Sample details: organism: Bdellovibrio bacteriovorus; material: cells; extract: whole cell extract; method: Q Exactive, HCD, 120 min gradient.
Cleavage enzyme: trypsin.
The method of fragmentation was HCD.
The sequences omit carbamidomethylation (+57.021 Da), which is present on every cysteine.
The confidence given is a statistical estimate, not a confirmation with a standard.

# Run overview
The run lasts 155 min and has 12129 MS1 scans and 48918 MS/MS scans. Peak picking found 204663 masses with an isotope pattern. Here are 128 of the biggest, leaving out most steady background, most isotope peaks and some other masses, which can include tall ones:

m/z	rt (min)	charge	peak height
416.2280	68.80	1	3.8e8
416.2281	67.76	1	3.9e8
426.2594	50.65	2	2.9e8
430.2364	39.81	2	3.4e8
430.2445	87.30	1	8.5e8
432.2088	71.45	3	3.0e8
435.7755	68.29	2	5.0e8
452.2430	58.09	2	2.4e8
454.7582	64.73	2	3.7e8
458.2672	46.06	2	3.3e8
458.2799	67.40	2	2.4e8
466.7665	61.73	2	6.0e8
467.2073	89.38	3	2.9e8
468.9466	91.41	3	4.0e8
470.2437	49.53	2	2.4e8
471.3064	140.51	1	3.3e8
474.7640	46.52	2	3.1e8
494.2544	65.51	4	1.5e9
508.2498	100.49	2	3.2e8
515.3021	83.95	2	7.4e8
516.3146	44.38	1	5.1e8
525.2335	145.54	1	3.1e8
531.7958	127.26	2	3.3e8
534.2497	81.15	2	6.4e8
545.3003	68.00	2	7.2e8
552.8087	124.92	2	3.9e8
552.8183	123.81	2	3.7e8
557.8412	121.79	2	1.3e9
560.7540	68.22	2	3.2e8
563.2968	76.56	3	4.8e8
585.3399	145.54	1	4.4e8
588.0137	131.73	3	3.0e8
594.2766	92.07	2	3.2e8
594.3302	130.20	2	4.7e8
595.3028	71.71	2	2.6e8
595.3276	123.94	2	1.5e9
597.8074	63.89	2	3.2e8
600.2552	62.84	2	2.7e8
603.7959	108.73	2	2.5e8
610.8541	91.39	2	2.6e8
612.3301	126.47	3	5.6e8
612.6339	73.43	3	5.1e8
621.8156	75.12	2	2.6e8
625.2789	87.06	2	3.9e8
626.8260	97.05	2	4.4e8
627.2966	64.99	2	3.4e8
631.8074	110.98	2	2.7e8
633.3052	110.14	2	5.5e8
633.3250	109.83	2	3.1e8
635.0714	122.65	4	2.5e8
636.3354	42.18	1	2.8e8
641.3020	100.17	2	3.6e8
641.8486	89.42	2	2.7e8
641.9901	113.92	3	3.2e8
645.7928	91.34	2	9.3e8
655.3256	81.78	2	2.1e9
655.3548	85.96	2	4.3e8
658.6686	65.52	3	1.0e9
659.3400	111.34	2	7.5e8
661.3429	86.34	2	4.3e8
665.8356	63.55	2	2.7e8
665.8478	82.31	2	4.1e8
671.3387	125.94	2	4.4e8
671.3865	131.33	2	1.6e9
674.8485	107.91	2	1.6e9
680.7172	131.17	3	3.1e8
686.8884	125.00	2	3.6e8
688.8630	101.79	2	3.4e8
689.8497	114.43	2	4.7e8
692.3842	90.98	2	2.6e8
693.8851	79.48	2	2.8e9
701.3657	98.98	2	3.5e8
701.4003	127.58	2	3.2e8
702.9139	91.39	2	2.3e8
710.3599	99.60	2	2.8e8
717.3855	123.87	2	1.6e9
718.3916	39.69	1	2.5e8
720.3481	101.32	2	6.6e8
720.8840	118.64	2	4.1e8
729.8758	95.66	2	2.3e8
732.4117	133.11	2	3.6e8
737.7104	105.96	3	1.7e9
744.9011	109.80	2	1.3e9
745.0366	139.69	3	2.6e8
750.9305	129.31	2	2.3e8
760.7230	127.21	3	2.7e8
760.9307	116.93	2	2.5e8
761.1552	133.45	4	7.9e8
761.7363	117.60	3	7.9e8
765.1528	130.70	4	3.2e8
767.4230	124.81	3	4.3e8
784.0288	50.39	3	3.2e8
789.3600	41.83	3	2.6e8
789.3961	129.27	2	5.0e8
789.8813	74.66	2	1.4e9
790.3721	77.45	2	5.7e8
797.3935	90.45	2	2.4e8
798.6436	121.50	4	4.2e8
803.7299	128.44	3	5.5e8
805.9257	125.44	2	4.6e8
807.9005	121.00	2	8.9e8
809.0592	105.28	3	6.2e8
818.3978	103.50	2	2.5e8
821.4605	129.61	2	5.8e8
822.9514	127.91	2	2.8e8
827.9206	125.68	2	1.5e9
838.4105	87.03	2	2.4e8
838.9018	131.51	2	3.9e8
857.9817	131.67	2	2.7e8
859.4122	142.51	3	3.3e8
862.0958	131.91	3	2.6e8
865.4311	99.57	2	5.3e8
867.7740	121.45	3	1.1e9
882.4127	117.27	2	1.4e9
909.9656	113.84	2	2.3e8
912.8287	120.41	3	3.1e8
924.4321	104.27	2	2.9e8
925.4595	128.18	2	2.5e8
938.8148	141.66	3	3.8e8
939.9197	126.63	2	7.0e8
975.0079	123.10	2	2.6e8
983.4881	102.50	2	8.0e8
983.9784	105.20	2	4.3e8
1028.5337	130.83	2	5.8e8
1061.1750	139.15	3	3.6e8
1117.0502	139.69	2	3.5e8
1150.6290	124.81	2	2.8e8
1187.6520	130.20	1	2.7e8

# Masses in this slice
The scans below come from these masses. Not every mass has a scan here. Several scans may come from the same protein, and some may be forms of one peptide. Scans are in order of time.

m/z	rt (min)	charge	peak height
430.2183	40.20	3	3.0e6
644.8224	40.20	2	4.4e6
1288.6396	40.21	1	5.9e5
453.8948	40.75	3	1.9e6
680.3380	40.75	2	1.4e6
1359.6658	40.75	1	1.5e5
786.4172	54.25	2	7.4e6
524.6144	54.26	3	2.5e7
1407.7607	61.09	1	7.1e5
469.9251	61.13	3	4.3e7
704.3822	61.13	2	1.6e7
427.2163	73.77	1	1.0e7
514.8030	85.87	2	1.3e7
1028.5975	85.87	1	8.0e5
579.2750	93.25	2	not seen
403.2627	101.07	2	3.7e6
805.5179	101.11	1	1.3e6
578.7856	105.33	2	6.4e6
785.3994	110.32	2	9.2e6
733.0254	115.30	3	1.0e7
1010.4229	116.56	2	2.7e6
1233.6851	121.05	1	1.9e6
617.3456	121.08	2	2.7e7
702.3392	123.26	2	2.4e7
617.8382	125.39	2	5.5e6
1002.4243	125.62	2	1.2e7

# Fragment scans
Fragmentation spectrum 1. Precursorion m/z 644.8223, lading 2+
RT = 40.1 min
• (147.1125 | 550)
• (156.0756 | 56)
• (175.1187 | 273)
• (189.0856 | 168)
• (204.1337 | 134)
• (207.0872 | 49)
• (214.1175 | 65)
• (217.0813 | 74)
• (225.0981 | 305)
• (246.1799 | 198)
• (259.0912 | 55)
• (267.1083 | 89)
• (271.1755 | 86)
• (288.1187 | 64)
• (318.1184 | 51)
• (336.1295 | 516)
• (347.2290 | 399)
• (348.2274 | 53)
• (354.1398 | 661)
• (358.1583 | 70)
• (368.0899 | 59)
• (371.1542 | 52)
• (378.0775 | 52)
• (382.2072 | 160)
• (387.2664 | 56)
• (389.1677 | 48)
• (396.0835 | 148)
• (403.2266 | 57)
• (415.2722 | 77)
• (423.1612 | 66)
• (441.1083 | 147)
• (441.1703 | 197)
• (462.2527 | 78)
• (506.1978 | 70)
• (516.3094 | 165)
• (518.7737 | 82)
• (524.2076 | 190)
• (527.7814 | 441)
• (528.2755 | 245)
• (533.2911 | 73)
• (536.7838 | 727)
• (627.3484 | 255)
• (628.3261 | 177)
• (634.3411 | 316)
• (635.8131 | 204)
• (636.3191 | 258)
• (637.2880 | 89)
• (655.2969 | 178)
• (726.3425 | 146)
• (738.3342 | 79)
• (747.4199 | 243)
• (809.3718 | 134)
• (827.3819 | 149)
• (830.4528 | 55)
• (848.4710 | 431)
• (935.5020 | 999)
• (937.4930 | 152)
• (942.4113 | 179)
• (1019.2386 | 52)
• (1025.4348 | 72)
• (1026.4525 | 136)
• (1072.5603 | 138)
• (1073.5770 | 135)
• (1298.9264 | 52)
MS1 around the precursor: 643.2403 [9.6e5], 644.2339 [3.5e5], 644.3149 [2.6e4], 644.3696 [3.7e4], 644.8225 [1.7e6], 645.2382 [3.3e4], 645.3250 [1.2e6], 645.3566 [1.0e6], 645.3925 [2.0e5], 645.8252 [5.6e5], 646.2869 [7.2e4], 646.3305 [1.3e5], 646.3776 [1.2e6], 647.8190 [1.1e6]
Annotated peaks:
147.1125: y1
246.1799: y2
347.2290: y3
462.2527: y4
533.2911: y5
634.3411: y6
747.4199: y7
848.4710: y8
935.5020: y9
1072.5603: y10
536.7838: y10++
217.0813: b2
354.1398: b3
441.1703: b4
655.2969: b6
827.3819: b8
942.4113: b9
830.4528: y8-H2O
527.7814: y10-H2O++
528.2755: y10-NH3++
336.1295: b3-H2O
423.1612: b4-H2O
524.2076: b5-H2O
637.2880: b6-H2O
738.3342: b7-H2O
809.3718: b8-H2O
1025.4348: b10-H2O
189.0856: a2
635.8131: prec-H2O++
207.0872: int HS-H2O
225.0981: int HS
267.1083: int EH
288.1187: int TAD
389.1677: int TADT
636.3191: prec-H2O++ iso1
Rank 1: SEHSTITADTVK (99%)

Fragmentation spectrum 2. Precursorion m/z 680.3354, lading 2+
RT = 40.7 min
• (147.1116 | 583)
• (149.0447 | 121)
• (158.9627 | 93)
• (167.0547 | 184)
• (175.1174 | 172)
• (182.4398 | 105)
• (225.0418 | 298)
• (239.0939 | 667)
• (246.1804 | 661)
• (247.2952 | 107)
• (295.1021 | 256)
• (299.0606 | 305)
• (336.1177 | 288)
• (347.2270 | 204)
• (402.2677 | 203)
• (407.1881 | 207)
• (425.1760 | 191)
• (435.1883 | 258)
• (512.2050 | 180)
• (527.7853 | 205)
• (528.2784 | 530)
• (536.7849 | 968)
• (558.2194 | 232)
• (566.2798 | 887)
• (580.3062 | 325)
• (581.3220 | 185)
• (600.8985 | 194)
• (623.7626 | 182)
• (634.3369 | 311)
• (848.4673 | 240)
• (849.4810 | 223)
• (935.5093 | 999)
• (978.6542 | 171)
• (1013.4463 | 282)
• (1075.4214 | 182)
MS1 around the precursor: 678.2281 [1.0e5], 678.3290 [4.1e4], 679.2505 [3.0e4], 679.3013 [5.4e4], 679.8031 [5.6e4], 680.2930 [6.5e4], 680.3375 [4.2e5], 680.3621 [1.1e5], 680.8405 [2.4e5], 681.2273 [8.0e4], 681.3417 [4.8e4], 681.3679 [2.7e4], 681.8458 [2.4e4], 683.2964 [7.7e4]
Compared with scan 1, the neutral mass is about 71.03 Da heavier. Recurring here: that scan's y1, y2, y3, y6, y8, y9 and y10++. Shifted by that mass: that scan's b3 to 425.1760 (b4 here), b4 to 512.2050 (b5 here), b9 to 1013.4463 (b10 here).
Annotated peaks:
147.1116: y1
246.1804: y2
347.2270: y3
634.3369: y6
848.4673: y8
935.5093: y9
536.7849: y10++
425.1760: b4
512.2050: b5
1013.4463: b10
Rank 1: ASEHSTITADTVK (90%)

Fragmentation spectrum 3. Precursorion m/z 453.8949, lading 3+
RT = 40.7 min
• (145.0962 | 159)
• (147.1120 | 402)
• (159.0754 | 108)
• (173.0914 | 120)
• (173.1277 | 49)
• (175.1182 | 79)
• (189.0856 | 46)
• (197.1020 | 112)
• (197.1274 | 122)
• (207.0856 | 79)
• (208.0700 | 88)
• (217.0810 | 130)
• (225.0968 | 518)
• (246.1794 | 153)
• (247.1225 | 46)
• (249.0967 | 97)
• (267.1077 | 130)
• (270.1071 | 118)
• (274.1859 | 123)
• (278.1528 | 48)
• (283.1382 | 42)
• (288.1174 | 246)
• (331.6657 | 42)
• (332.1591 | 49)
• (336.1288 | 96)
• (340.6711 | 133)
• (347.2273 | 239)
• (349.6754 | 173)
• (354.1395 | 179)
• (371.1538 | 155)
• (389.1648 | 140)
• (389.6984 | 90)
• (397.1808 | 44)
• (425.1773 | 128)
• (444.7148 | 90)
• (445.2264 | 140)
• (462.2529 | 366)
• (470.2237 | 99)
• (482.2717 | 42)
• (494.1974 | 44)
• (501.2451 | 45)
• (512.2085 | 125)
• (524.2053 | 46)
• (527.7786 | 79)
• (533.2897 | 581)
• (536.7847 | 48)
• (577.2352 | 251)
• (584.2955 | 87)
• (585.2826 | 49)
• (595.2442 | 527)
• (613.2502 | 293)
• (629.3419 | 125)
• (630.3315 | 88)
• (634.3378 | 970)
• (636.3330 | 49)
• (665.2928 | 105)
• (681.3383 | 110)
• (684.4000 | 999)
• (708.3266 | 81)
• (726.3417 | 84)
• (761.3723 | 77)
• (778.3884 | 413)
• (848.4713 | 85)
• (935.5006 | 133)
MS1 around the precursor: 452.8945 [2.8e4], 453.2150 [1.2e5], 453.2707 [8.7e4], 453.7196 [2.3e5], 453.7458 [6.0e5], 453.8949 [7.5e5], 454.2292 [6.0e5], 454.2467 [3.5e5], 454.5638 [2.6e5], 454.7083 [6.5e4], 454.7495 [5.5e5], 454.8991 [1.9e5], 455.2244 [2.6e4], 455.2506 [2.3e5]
Same neutral mass as scan 2, in a different charge state and at about the same time. The peaks in common include that scan's b5, y1, y2, y3, y6, y8, y9 and y10++.
Annotated peaks:
147.1120: y1
246.1794: y2
347.2273: y3
462.2529: y4
533.2897: y5
634.3378: y6
848.4713: y8
935.5006: y9
536.7847: y10++
159.0754: b2
288.1174: b3
425.1773: b4
512.2085: b5
613.2502: b6
726.3417: b7
445.2264: y4-NH3
527.7786: y10-H2O++
270.1071: b3-H2O
494.1974: b5-H2O
595.2442: b6-H2O
708.3266: b7-H2O
397.1808: a4
145.0962: int TA-CO
173.0914: int TA
189.0856: int ST
197.1020: int HS-CO
207.0856: int HS-H2O
217.0810: int SE
225.0968: int HS
249.0967: int EH-H2O
267.1077: int EH
336.1288: int SEH-H2O
354.1395: int SEH
389.1648: int TADT
Rank 1: ASEHSTITADTVK (99%)

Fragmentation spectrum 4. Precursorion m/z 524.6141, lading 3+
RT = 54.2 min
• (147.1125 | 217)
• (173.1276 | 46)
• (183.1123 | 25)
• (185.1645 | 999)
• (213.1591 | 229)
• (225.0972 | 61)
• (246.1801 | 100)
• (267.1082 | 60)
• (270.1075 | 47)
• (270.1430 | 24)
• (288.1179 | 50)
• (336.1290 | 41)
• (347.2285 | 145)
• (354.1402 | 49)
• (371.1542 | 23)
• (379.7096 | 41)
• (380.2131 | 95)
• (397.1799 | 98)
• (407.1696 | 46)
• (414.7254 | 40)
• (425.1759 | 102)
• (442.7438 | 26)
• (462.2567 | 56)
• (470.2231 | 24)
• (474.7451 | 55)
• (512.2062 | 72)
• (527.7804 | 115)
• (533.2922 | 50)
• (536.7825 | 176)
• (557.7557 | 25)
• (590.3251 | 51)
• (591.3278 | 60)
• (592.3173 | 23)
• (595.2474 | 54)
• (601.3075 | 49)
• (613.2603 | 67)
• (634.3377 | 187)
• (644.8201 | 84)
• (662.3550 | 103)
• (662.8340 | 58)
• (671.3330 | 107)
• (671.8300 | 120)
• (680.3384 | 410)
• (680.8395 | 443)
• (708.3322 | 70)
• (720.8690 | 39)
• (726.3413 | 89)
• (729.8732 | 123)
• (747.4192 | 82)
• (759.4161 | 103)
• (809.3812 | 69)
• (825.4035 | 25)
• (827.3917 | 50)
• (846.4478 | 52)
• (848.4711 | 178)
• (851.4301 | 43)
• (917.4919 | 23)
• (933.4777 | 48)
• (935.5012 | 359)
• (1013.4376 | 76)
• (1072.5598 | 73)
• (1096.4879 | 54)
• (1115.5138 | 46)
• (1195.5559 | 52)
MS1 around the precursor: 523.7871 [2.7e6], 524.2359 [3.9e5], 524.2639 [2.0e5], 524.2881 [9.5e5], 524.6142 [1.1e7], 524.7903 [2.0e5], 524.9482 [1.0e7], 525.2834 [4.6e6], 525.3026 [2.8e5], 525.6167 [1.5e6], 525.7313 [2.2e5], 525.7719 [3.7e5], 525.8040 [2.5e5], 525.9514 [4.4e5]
Relative to scan 3, this peptide measures about 212.16 Da heavier. Shared peaks include scan 3's y2, y3, y4, y5, y6, y8, y9 and y10++. Shifted by that mass: scan 3's b6 to 825.4035 (b8 here).
Annotated peaks:
147.1125: y1
246.1801: y2
347.2285: y3
462.2567: y4
533.2922: y5
634.3377: y6
747.4192: y7
848.4711: y8
935.5012: y9
1072.5598: y10
536.7825: y10++
601.3075: y11++
644.8201: y12++
680.3384: y13++
729.8732: y14++
213.1591: b2
825.4035: b8
917.4919: y9-H2O
527.7804: y10-H2O++
671.3330: y13-H2O++
671.8300: y13-NH3++
720.8690: y14-H2O++
185.1645: a2
225.0972: int HS
267.1082: int EH
270.1075: int ASE-H2O
288.1179: int ASE
336.1290: int SEH-H2O
354.1402: int SEH
425.1759: int ASEH
680.8395: y13++ iso1
Rank 1: LVASEHSTITADTVK (99%)

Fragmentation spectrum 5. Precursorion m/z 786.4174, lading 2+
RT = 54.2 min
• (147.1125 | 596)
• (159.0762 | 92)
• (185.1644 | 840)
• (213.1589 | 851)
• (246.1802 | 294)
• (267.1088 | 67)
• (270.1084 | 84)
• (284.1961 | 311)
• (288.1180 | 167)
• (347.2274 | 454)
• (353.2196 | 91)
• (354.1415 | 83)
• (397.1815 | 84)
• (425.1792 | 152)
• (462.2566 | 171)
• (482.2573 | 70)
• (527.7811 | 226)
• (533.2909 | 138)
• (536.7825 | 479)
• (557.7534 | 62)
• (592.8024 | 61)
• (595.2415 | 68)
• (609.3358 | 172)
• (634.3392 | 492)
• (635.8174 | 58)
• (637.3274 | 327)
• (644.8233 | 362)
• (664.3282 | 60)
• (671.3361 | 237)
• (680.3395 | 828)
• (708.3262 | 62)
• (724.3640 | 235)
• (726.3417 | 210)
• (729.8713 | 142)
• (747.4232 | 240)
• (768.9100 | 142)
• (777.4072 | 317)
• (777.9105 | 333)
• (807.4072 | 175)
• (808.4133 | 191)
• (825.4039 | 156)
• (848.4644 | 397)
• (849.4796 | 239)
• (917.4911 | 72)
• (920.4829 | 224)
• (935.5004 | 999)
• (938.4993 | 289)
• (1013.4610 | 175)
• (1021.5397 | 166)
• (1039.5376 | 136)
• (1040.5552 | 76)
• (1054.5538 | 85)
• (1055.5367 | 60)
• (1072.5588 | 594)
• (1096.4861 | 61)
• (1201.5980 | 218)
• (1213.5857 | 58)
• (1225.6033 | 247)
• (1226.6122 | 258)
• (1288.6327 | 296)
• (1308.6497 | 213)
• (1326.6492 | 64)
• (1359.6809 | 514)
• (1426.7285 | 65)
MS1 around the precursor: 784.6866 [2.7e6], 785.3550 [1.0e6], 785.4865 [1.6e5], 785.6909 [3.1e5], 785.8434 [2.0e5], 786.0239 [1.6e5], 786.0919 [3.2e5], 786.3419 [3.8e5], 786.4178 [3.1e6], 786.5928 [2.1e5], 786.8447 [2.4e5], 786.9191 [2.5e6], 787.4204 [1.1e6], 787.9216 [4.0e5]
The same neutral mass as scan 4, at another charge and at about the same time. Recurring here: that scan's y7, y8, y9, y10, y10++, y12++, y13++ and y14++.
Annotated peaks:
147.1125: y1
246.1802: y2
347.2274: y3
462.2566: y4
533.2909: y5
634.3392: y6
747.4232: y7
848.4644: y8
935.5004: y9
1072.5588: y10
536.7825: y10++
1201.5980: y11
1288.6327: y12
644.8233: y12++
1359.6809: y13
680.3395: y13++
729.8713: y14++
213.1589: b2
284.1961: b3
637.3274: b6
724.3640: b7
825.4039: b8
938.4993: b9
1039.5376: b10
1225.6033: b12
1326.6492: b13
917.4911: y9-H2O
1054.5538: y10-H2O
1055.5367: y10-NH3
527.7811: y10-H2O++
635.8174: y12-H2O++
671.3361: y13-H2O++
353.2196: b4-H2O
482.2573: b5-H2O
920.4829: b9-H2O
1308.6497: b13-H2O
185.1644: a2
609.3358: a6
777.4072: prec-H2O++
159.0762: int AS
267.1088: int EH
270.1084: int ASE-H2O
288.1180: int ASE
354.1415: int SEH
425.1792: int ASEH
777.9105: prec-H2O++ iso1
1226.6122: b12 iso1
Rank 1: LVASEHSTITADTVK (99%)

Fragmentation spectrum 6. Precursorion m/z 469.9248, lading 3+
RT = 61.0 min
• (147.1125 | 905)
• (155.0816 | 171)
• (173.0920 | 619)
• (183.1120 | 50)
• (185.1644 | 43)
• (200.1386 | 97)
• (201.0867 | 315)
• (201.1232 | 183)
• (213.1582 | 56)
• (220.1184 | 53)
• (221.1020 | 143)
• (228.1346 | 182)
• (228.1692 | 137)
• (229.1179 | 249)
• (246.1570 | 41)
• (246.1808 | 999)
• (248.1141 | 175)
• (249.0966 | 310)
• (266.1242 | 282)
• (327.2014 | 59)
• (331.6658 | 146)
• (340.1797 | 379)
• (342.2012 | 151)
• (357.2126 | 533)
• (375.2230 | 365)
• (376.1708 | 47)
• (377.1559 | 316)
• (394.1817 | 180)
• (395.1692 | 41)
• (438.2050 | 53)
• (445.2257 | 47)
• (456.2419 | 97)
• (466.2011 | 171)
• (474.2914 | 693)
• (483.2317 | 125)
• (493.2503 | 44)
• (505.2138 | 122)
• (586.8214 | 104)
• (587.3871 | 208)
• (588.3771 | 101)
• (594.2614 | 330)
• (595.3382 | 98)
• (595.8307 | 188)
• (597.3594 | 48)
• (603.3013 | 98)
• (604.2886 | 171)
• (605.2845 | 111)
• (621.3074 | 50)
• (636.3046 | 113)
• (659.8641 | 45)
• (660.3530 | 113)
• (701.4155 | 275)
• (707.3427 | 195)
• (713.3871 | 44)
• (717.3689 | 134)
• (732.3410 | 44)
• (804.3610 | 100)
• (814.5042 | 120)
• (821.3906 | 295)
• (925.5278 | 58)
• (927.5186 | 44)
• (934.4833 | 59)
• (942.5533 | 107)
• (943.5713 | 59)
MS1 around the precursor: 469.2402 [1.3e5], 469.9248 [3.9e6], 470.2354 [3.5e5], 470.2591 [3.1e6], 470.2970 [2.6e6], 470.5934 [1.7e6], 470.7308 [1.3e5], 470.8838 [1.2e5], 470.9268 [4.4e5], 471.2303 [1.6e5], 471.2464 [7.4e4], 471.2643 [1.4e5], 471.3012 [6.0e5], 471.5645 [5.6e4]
Annotated peaks:
147.1125: y1
246.1808: y2
375.2230: y3
474.2914: y4
701.4155: y6
814.5042: y7
942.5533: y8
201.0867: b2
466.2011: b4
594.2614: b5
707.3427: b6
821.3906: b7
934.4833: b8
228.1692: y2-H2O
357.2126: y3-H2O
342.2012: y6-H2O++
925.5278: y8-NH3
595.3382: y10-H2O++
595.8307: y10-NH3++
659.8641: y11-H2O++
660.3530: y11-NH3++
804.3610: b7-NH3
173.0920: a2
185.1644: int IV-CO
200.1386: int LN-CO
201.1232: int VE-CO
213.1582: int IV
228.1346: int LN
229.1179: int VE
266.1242: int QH
327.2014: int NIV
377.1559: int EQH-H2O
394.1817: int QHQ
395.1692: int EQH
456.2419: int NIVE
493.2503: int HQLN
Rank 1: AEQHQLNIVEVK (99%)

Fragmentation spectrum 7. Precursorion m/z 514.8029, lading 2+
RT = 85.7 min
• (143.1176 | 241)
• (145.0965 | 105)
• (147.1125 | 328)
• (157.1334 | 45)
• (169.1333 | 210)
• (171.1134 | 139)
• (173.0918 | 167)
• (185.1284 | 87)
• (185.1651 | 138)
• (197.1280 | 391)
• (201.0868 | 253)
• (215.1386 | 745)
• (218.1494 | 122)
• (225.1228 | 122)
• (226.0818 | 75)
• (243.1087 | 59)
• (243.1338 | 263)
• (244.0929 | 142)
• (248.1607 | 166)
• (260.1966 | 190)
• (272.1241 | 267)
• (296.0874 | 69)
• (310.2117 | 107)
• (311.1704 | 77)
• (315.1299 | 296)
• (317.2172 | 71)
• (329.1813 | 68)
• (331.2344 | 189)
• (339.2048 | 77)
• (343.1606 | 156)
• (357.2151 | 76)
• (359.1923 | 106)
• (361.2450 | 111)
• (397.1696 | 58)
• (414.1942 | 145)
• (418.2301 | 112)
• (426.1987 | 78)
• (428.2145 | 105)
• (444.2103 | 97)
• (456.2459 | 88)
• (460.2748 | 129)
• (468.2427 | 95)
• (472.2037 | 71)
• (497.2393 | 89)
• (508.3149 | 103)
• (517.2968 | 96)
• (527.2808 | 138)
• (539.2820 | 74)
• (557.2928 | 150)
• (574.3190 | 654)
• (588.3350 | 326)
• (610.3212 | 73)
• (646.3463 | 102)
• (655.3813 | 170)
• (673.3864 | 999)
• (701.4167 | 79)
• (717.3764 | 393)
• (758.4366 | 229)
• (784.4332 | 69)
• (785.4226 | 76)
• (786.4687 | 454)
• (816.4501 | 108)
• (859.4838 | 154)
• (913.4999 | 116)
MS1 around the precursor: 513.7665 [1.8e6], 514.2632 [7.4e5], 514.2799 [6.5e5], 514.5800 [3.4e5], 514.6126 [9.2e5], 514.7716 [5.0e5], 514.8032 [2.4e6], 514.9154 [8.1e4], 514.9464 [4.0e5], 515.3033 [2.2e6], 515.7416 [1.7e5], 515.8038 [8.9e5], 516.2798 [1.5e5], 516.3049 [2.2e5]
Annotated peaks:
147.1125: y1
260.1966: y2
331.2344: y3
460.2748: y4
574.3190: y5
673.3864: y6
786.4687: y7
243.1338: b2
557.2928: y5-NH3
655.3813: y6-H2O
225.1228: b2-H2O
215.1386: a2
315.1299: int NEA
343.1606: int VNE
414.1942: int VNEA
428.2145: int NEAL
456.2459: int IVNE
Rank 1: ELIVNEALK (99%)
Looks chimeric with: GLTGLGLAEAK (2+), giving b2 171.1134, y2 218.1494, b4 329.1813, y4 418.2301, y6 588.3350, y7 701.4167, y8 758.4366, y9 859.4838

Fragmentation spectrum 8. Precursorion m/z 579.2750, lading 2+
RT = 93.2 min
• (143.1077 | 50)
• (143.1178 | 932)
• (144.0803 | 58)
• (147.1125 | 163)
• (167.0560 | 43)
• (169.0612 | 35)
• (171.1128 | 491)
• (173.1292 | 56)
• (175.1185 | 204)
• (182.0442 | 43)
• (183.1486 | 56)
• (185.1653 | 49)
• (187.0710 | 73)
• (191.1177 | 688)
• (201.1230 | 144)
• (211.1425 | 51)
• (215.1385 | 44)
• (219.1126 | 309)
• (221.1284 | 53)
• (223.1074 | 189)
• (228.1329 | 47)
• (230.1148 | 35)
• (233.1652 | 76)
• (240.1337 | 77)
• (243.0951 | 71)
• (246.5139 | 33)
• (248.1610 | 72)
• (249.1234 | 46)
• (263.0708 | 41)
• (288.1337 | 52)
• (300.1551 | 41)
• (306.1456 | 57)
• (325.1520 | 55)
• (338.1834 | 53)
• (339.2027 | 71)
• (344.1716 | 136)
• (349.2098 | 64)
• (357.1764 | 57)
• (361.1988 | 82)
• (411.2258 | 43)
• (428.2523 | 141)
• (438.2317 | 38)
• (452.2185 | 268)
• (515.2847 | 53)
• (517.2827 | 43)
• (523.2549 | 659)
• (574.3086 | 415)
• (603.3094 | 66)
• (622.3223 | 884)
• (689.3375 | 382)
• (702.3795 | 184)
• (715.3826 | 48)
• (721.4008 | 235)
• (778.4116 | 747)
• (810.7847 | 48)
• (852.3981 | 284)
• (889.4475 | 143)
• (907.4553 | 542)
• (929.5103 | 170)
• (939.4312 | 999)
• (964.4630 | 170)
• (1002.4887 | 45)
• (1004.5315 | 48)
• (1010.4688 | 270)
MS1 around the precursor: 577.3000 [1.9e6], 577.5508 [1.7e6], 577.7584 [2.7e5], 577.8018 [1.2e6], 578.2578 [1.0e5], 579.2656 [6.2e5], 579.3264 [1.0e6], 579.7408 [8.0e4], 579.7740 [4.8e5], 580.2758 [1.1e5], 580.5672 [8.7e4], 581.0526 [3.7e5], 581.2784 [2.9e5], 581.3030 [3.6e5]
Annotated peaks:
175.1185: y1
361.1988: y2
574.3086: y4
689.3375: y5
852.3981: y6
939.4312: y7
1010.4688: y8
219.1126: b2
306.1456: b3
344.1716: y2-NH3
288.1337: b3-H2O
191.1177: a2
Rank 1: FASYDNVWR (99%)

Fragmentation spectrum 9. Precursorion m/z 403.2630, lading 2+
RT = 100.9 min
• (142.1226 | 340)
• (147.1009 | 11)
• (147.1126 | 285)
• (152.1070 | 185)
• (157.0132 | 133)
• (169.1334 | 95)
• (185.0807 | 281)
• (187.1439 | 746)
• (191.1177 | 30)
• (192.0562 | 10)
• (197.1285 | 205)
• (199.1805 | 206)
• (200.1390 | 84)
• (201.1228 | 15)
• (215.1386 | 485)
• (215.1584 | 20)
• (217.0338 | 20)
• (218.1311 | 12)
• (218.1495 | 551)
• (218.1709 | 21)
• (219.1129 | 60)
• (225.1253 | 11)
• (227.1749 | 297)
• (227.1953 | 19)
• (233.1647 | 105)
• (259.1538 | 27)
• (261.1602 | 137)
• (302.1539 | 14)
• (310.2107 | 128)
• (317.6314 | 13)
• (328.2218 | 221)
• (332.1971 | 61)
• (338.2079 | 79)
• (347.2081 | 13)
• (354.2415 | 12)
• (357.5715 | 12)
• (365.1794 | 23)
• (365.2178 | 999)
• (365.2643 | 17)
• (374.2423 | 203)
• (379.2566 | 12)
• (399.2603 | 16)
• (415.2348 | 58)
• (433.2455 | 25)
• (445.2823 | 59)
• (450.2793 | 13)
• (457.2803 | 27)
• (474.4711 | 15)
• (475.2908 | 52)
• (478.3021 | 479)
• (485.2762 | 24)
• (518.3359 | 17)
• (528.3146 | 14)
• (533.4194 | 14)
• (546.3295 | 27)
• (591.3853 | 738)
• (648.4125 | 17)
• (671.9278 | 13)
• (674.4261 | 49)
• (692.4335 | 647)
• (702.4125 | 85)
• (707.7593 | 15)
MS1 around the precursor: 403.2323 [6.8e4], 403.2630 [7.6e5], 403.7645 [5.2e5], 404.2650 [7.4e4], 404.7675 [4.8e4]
Annotated peaks:
147.1126: y1
218.1495: y2
365.2178: y3
478.3021: y4
591.3853: y5
692.4335: y6
215.1386: b2
328.2218: b3
200.1390: y2-H2O
201.1228: y2-NH3
347.2081: y3-H2O
674.4261: y6-H2O
338.2079: y6-NH3++
197.1285: b2-H2O
310.2107: b3-H2O
187.1439: a2
191.1177: int FA-CO
199.1805: int LI-CO
219.1129: int FA
227.1749: int LI
233.1647: int IF-CO
261.1602: int IF
332.1971: int IFA
374.2423: int LIF
445.2823: int LIFA
475.2908: int TLIF
Rank 1: LTLIFAK (99%)

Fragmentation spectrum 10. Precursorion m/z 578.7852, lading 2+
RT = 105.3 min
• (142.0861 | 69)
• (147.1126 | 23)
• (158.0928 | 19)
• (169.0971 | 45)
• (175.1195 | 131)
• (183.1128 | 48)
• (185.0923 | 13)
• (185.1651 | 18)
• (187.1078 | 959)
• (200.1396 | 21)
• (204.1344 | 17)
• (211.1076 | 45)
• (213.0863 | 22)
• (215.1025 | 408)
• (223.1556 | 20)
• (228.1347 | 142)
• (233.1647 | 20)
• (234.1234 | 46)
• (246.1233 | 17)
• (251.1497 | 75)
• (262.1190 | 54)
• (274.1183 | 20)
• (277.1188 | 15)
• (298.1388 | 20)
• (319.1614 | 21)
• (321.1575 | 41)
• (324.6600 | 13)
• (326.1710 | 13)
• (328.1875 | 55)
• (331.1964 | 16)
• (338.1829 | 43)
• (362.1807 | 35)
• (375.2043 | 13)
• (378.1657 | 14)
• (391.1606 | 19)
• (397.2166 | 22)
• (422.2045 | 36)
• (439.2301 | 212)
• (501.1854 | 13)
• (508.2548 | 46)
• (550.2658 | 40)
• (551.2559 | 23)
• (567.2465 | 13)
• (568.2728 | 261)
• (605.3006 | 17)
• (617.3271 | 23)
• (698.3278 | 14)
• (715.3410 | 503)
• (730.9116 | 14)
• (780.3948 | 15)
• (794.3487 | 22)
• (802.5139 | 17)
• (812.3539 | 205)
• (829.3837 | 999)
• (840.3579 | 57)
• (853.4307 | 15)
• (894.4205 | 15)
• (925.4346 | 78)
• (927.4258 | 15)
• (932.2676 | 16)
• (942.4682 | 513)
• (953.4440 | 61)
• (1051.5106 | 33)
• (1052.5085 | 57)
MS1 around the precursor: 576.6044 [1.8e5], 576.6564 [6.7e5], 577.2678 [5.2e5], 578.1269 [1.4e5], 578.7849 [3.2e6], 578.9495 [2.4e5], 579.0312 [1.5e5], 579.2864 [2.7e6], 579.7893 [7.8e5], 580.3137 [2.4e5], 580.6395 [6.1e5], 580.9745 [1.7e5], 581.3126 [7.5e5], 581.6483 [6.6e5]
Annotated peaks:
175.1195: y1
338.1829: y2
439.2301: y3
568.2728: y4
715.3410: y5
829.3837: y6
942.4682: y7
215.1025: b2
328.1875: b3
158.0928: y1-NH3
321.1575: y2-NH3
422.2045: y3-NH3
550.2658: y4-H2O
812.3539: y6-NH3
925.4346: y7-NH3
187.1078: a2
200.1396: int IN-CO
228.1347: int IN
234.1234: int NF-CO
262.1190: int NF
277.1188: int FE
375.2043: int INF
378.1657: int FET
391.1606: int NFE
Rank 1: DVINFETYR (99%)

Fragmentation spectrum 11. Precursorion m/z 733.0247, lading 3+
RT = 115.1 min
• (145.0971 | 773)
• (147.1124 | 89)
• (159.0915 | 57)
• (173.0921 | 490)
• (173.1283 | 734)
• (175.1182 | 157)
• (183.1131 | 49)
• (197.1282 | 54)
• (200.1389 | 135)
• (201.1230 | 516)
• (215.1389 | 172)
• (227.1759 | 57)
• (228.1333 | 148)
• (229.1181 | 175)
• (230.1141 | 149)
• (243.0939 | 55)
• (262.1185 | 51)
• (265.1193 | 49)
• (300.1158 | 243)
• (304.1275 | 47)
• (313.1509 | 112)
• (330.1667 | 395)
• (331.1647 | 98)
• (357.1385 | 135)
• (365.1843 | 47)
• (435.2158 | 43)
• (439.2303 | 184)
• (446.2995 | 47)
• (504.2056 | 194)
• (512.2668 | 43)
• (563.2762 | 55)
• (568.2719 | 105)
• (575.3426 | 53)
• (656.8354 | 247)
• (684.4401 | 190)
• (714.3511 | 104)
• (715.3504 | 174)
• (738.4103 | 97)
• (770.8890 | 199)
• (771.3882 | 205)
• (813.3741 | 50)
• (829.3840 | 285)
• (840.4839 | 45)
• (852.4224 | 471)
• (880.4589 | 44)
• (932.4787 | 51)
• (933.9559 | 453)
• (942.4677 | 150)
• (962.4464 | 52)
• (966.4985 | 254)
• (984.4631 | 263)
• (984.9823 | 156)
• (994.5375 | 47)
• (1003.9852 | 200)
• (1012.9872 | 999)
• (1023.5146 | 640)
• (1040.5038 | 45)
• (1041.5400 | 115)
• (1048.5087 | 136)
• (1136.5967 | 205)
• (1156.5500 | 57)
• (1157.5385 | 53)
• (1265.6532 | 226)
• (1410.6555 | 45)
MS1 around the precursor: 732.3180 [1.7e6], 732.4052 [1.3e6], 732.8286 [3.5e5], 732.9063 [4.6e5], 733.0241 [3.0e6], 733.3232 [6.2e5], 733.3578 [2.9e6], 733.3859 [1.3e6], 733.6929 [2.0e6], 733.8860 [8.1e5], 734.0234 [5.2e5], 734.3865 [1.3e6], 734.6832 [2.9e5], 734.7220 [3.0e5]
Against scan 10, the neutral mass is about 1040.50 Da heavier. Recurring here: scan 10's y1, y3, y4, y5, y6 and y7.
Annotated peaks:
175.1182: y1
439.2303: y3
568.2719: y4
715.3504: y5
829.3840: y6
942.4677: y7
1041.5400: y8
656.8354: y10++
714.3511: y11++
770.8890: y12++
852.4224: y13++
933.9559: y14++
1012.9872: y16++
1048.5087: y17++
173.0921: b2
230.1141: b3
331.1647: b4
1023.5146: y8-H2O
512.2668: y8-H2O++
1410.6555: y11-NH3
1003.9852: y16-H2O++
313.1509: b4-H2O
145.0971: a2
200.1389: int IN-CO
201.1230: int LD-CO
228.1333: int IN
229.1181: int LD
262.1185: int NF
265.1193: int TY
771.3882: y12++ iso1
Rank 1: TAGTYYLDRDVINFETYR (99%)

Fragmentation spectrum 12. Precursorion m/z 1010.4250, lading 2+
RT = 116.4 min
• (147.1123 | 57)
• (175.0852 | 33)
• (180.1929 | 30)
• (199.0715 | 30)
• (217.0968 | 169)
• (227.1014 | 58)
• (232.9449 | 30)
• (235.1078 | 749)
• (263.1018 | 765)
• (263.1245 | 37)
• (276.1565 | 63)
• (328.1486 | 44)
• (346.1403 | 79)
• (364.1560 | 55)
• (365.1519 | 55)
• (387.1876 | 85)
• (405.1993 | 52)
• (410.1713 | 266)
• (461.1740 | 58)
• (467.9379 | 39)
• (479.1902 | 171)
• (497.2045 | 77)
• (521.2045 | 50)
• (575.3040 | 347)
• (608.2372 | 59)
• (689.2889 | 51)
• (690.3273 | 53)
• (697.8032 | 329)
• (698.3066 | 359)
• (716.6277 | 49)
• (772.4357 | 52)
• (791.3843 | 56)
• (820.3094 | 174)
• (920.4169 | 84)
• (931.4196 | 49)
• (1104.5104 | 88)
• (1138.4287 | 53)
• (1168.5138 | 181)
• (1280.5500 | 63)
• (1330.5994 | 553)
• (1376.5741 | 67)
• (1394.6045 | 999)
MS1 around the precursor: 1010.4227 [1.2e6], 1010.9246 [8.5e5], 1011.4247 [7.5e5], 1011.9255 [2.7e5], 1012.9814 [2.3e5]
Annotated peaks:
147.1123: y1
276.1565: y2
405.1993: y3
575.3040: y5
690.3273: y6
791.3843: y7
920.4169: y8
1168.5138: y10
1394.6045: y12
697.8032: y12++
263.1018: b2
410.1713: b3
497.2045: b4
387.1876: y3-H2O
1104.5104: y10-CH4SO
1330.5994: y12-CH4SO
1376.5741: y12-H2O
689.2889: y12-NH3++
479.1902: b4-H2O
608.2372: b5-H2O
235.1078: a2
227.1014: int EP
328.1486: int PET
698.3066: y12++ iso1
Rank 1: DFFSEPETM(ox)ETDGLEEK (99%)

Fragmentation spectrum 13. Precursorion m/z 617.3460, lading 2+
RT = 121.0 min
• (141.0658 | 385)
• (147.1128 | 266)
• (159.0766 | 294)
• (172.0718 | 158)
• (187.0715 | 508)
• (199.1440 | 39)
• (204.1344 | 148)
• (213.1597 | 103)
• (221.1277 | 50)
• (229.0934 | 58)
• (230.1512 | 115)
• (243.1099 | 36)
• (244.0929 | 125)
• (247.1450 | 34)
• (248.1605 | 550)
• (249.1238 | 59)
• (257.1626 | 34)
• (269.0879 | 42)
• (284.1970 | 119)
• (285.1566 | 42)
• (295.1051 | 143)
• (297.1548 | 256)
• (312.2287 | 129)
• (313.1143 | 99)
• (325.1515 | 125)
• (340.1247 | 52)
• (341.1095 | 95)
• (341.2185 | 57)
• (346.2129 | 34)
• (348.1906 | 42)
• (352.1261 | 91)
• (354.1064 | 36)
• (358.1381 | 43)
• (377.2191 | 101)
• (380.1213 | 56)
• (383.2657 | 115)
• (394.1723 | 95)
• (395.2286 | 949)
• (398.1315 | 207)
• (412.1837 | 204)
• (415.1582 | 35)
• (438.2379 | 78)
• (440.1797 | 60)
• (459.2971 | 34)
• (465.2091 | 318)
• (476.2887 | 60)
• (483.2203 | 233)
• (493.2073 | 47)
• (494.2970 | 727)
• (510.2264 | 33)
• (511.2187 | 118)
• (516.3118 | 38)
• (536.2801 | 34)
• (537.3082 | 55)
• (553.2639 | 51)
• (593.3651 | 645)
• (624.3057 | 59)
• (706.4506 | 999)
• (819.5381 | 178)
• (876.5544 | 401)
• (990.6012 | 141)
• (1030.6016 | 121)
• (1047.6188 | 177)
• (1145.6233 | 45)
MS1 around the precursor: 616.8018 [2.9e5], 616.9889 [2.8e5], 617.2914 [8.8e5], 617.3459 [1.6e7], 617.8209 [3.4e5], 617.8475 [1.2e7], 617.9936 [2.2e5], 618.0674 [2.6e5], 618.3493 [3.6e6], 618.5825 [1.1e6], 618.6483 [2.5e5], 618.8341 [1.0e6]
Annotated peaks:
147.1128: y1
248.1605: y2
395.2286: y3
494.2970: y4
593.3651: y5
706.4506: y6
819.5381: y7
876.5544: y8
990.6012: y9
1047.6188: y10
187.0715: b2
244.0929: b3
358.1381: b4
415.1582: b5
230.1512: y2-H2O
377.2191: y3-H2O
476.2887: y4-H2O
1030.6016: y10-NH3
1145.6233: y11-NH3
340.1247: b4-H2O
341.1095: b4-NH3
398.1315: b5-NH3
510.2264: b6-H2O
511.2187: b6-NH3
159.0766: a2
172.0718: int GN
199.1440: int VV
213.1597: int LV
221.1277: int FT-CO
229.0934: int GNG
247.1450: int VF
249.1238: int FT
284.1970: int GLL
285.1566: int NGL
312.2287: int LVV
346.2129: int VVF
348.1906: int VFT
383.2657: int GLLV
459.2971: int LVVF
Rank 1: ADGNGLLVVFTK (99%)

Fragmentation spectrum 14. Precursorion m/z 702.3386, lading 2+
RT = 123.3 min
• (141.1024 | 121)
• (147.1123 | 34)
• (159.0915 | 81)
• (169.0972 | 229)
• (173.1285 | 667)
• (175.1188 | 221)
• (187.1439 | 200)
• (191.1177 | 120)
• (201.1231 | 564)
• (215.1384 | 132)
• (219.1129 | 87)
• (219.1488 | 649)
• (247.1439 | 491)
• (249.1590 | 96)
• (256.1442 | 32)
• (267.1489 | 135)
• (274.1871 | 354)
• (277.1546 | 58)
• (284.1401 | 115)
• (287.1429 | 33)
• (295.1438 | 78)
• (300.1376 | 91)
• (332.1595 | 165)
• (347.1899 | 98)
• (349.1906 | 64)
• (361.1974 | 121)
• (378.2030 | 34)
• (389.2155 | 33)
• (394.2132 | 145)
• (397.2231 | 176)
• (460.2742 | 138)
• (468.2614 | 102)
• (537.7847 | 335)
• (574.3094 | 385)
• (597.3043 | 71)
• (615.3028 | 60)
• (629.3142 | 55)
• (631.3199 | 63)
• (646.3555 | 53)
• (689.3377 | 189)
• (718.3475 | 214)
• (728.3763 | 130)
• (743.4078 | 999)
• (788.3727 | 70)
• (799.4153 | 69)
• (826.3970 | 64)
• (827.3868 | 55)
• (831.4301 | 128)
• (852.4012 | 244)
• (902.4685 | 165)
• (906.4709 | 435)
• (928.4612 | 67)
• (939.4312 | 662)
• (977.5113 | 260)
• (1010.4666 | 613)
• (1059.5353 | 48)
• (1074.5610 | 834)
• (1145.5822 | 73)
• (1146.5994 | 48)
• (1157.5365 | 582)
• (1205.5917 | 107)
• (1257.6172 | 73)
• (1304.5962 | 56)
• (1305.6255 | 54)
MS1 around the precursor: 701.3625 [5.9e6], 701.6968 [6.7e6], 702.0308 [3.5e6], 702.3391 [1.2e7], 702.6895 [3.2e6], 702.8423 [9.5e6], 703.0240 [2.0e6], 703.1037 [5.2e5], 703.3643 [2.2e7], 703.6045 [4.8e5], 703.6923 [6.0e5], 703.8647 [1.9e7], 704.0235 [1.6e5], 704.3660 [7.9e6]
Against scan 8, the neutral mass is about 246.13 Da heavier. Recurring here: scan 8's y1, y2, y4, y5, y6, y7 and y8.
Annotated peaks:
175.1188: y1
361.1974: y2
574.3094: y4
689.3377: y5
852.4012: y6
939.4312: y7
1010.4666: y8
1157.5365: y9
1304.5962: y10
247.1439: b2
394.2132: b3
219.1488: a2
159.0915: imm. W
Rank 1: VFFASYDNVWR (99%)

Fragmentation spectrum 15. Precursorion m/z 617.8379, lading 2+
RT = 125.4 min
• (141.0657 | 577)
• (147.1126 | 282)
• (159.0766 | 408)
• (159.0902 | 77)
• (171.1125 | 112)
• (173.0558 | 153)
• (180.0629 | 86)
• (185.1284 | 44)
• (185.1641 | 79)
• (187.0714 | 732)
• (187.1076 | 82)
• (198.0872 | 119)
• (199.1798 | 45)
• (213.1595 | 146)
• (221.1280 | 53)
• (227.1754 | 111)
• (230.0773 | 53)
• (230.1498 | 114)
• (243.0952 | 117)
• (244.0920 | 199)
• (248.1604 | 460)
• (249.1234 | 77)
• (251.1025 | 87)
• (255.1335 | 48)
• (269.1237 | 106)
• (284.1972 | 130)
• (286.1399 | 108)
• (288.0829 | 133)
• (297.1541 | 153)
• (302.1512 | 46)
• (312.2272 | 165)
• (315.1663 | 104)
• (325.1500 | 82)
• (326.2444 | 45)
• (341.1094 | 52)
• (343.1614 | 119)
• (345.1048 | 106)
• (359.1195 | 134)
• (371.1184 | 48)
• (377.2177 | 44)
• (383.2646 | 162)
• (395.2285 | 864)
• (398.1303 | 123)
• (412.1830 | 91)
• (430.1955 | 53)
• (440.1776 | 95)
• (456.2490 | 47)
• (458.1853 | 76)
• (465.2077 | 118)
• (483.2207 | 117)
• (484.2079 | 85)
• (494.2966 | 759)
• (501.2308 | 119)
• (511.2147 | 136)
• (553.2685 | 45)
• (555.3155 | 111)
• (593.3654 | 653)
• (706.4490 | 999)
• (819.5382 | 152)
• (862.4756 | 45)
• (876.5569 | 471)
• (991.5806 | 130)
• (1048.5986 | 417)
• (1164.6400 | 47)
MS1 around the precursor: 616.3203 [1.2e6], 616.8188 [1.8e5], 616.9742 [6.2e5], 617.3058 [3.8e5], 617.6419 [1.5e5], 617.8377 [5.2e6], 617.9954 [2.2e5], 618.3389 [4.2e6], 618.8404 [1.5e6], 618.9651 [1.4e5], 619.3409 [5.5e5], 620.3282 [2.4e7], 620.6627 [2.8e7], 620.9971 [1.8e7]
Against scan 13, this peptide measures about 0.98 Da heavier. The peaks in common include that scan's y1, y2, y3, y4, y5, y6, y7 and y8. Shifted by that mass: scan 13's b4 to 359.1195, y9 to 991.5806, y10 to 1048.5986.
Annotated peaks:
147.1126: y1
248.1604: y2
395.2285: y3
494.2966: y4
593.3654: y5
706.4490: y6
819.5382: y7
876.5569: y8
991.5806: y9
1048.5986: y10
187.0714: b2
244.0920: b3
359.1195: b4
230.1498: y2-H2O
377.2177: y3-H2O
341.1094: b4-H2O
398.1303: b5-H2O
511.2147: b6-H2O
159.0766: a2
171.1125: int GL
173.0558: int DG
185.1641: int LV-CO
199.1798: int LL-CO
213.1595: int LV
221.1280: int FT-CO
227.1754: int LL
230.0773: int GN(deam)G
249.1234: int FT
284.1972: int GLL
286.1399: int N(deam)GL
288.0829: int DGN(deam)
312.2272: int LVV
326.2444: int LLV
343.1614: int GN(deam)GL
345.1048: int DGN(deam)G
383.2646: int GLLV
Rank 1: ADGN(deam)GLLVVFTK (99%)

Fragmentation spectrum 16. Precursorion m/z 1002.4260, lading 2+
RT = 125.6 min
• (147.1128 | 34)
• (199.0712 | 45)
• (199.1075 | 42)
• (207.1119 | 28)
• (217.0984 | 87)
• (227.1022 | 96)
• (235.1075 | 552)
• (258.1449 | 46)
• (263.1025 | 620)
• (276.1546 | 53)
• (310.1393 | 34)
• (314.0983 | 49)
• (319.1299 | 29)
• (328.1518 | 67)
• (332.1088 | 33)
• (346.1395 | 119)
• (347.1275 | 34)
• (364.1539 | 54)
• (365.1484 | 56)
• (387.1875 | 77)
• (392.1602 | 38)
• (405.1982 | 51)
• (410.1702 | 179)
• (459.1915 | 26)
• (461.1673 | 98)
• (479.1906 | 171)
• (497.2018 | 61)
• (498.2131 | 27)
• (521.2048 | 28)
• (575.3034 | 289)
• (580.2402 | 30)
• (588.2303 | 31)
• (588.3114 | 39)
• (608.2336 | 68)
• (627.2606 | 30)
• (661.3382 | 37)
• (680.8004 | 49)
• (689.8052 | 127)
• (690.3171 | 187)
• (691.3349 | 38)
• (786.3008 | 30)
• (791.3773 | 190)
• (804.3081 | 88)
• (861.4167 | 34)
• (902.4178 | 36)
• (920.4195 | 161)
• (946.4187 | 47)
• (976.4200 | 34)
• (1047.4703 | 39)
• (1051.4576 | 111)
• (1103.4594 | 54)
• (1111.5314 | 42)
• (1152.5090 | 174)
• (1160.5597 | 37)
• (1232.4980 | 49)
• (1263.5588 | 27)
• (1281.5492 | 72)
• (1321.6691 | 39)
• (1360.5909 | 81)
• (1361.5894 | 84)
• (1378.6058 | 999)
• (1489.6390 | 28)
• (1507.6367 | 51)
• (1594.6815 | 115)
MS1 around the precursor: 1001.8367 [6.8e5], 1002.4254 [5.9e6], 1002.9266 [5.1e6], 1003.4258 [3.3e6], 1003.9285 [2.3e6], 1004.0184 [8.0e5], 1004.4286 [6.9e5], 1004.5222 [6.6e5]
Relative to scan 12, the neutral mass is about 16.00 Da lighter. Recurring here: that scan's b3, b4, y1, y2, y3, y5, y7 and y8. Moved by the same mass, divided by the ion's charge: scan 12's y10 to 1152.5090, y12 to 1378.6058, y12++ to 689.8052.
Annotated peaks:
147.1128: y1
276.1546: y2
405.1982: y3
575.3034: y5
791.3773: y7
920.4195: y8
1051.4576: y9
1152.5090: y10
1281.5492: y11
1378.6058: y12
689.8052: y12++
1507.6367: y13
1594.6815: y14
263.1025: b2
410.1702: b3
497.2018: b4
258.1449: y2-H2O
387.1875: y3-H2O
902.4178: y8-H2O
1360.5909: y12-H2O
680.8004: y12-H2O++
1489.6390: y13-H2O
392.1602: b3-H2O
479.1906: b4-H2O
608.2336: b5-H2O
235.1075: a2
199.1075: int EP-CO
227.1022: int EP
310.1393: int PET-H2O
328.1518: int PET
459.1915: int PETM
588.2303: int PETME
1361.5894: y12-H2O iso1
Rank 1: DFFSEPETMETDGLEEK (99%)

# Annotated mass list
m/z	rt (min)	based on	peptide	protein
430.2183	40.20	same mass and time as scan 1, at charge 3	SEHSTITADTVK	Uncharacterized protein (Q6MHP1)
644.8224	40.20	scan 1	SEHSTITADTVK	Uncharacterized protein (Q6MHP1)
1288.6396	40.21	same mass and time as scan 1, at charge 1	SEHSTITADTVK	Uncharacterized protein (Q6MHP1)
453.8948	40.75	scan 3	ASEHSTITADTVK	Uncharacterized protein (Q6MHP1)
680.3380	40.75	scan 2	ASEHSTITADTVK	Uncharacterized protein (Q6MHP1)
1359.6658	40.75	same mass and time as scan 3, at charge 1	ASEHSTITADTVK	Uncharacterized protein (Q6MHP1)
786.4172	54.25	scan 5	LVASEHSTITADTVK	Uncharacterized protein (Q6MHP1)
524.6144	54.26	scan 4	LVASEHSTITADTVK	Uncharacterized protein (Q6MHP1)
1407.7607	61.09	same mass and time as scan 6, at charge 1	AEQHQLNIVEVK	Uncharacterized protein (Q6MHP1)
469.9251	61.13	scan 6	AEQHQLNIVEVK	Uncharacterized protein (Q6MHP1)
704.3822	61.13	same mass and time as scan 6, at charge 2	AEQHQLNIVEVK	Uncharacterized protein (Q6MHP1)
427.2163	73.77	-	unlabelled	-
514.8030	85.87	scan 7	ELIVNEALK	Lipoprotein (Q6MJT4)
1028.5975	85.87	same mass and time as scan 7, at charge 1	ELIVNEALK	Lipoprotein (Q6MJT4)
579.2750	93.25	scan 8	FASYDNVWR	Lipoprotein (Q6MJT4)
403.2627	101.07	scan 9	LTLIFAK	Lipoprotein (Q6MJT4)
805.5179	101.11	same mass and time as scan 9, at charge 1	LTLIFAK	Lipoprotein (Q6MJT4)
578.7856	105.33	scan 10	DVINFETYR	Uncharacterized protein (Q6MHP1)
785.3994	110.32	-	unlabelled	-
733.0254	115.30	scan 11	TAGTYYLDRDVINFETYR	Uncharacterized protein (Q6MHP1)
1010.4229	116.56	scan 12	DFFSEPETM(ox)ETDGLEEK	Lipoprotein (Q6MJT4)
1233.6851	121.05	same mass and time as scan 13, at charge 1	ADGNGLLVVFTK	Uncharacterized protein (Q6MHP1)
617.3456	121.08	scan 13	ADGNGLLVVFTK	Uncharacterized protein (Q6MHP1)
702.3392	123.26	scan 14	VFFASYDNVWR	Lipoprotein (Q6MJT4)
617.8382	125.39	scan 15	ADGN(deam)GLLVVFTK	Uncharacterized protein (Q6MHP1)
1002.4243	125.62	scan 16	DFFSEPETMETDGLEEK	Lipoprotein (Q6MJT4)

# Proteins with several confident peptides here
- Scans 1, 2, 3, 4, 5, 6, 10, 11, 13 and 15: 7 peptides of Uncharacterized protein (Bd3499, Q6MHP1). These scans cover residues 28-42, 46-75 and 92-103 of its 103 residues.
- Scans 7, 8, 9, 12, 14 and 16: 5 peptides of Lipoprotein (Bd2684, Q6MJT4). These scans cover residues 48-58, 106-112, 134-150 and 159-167 of its 171 residues.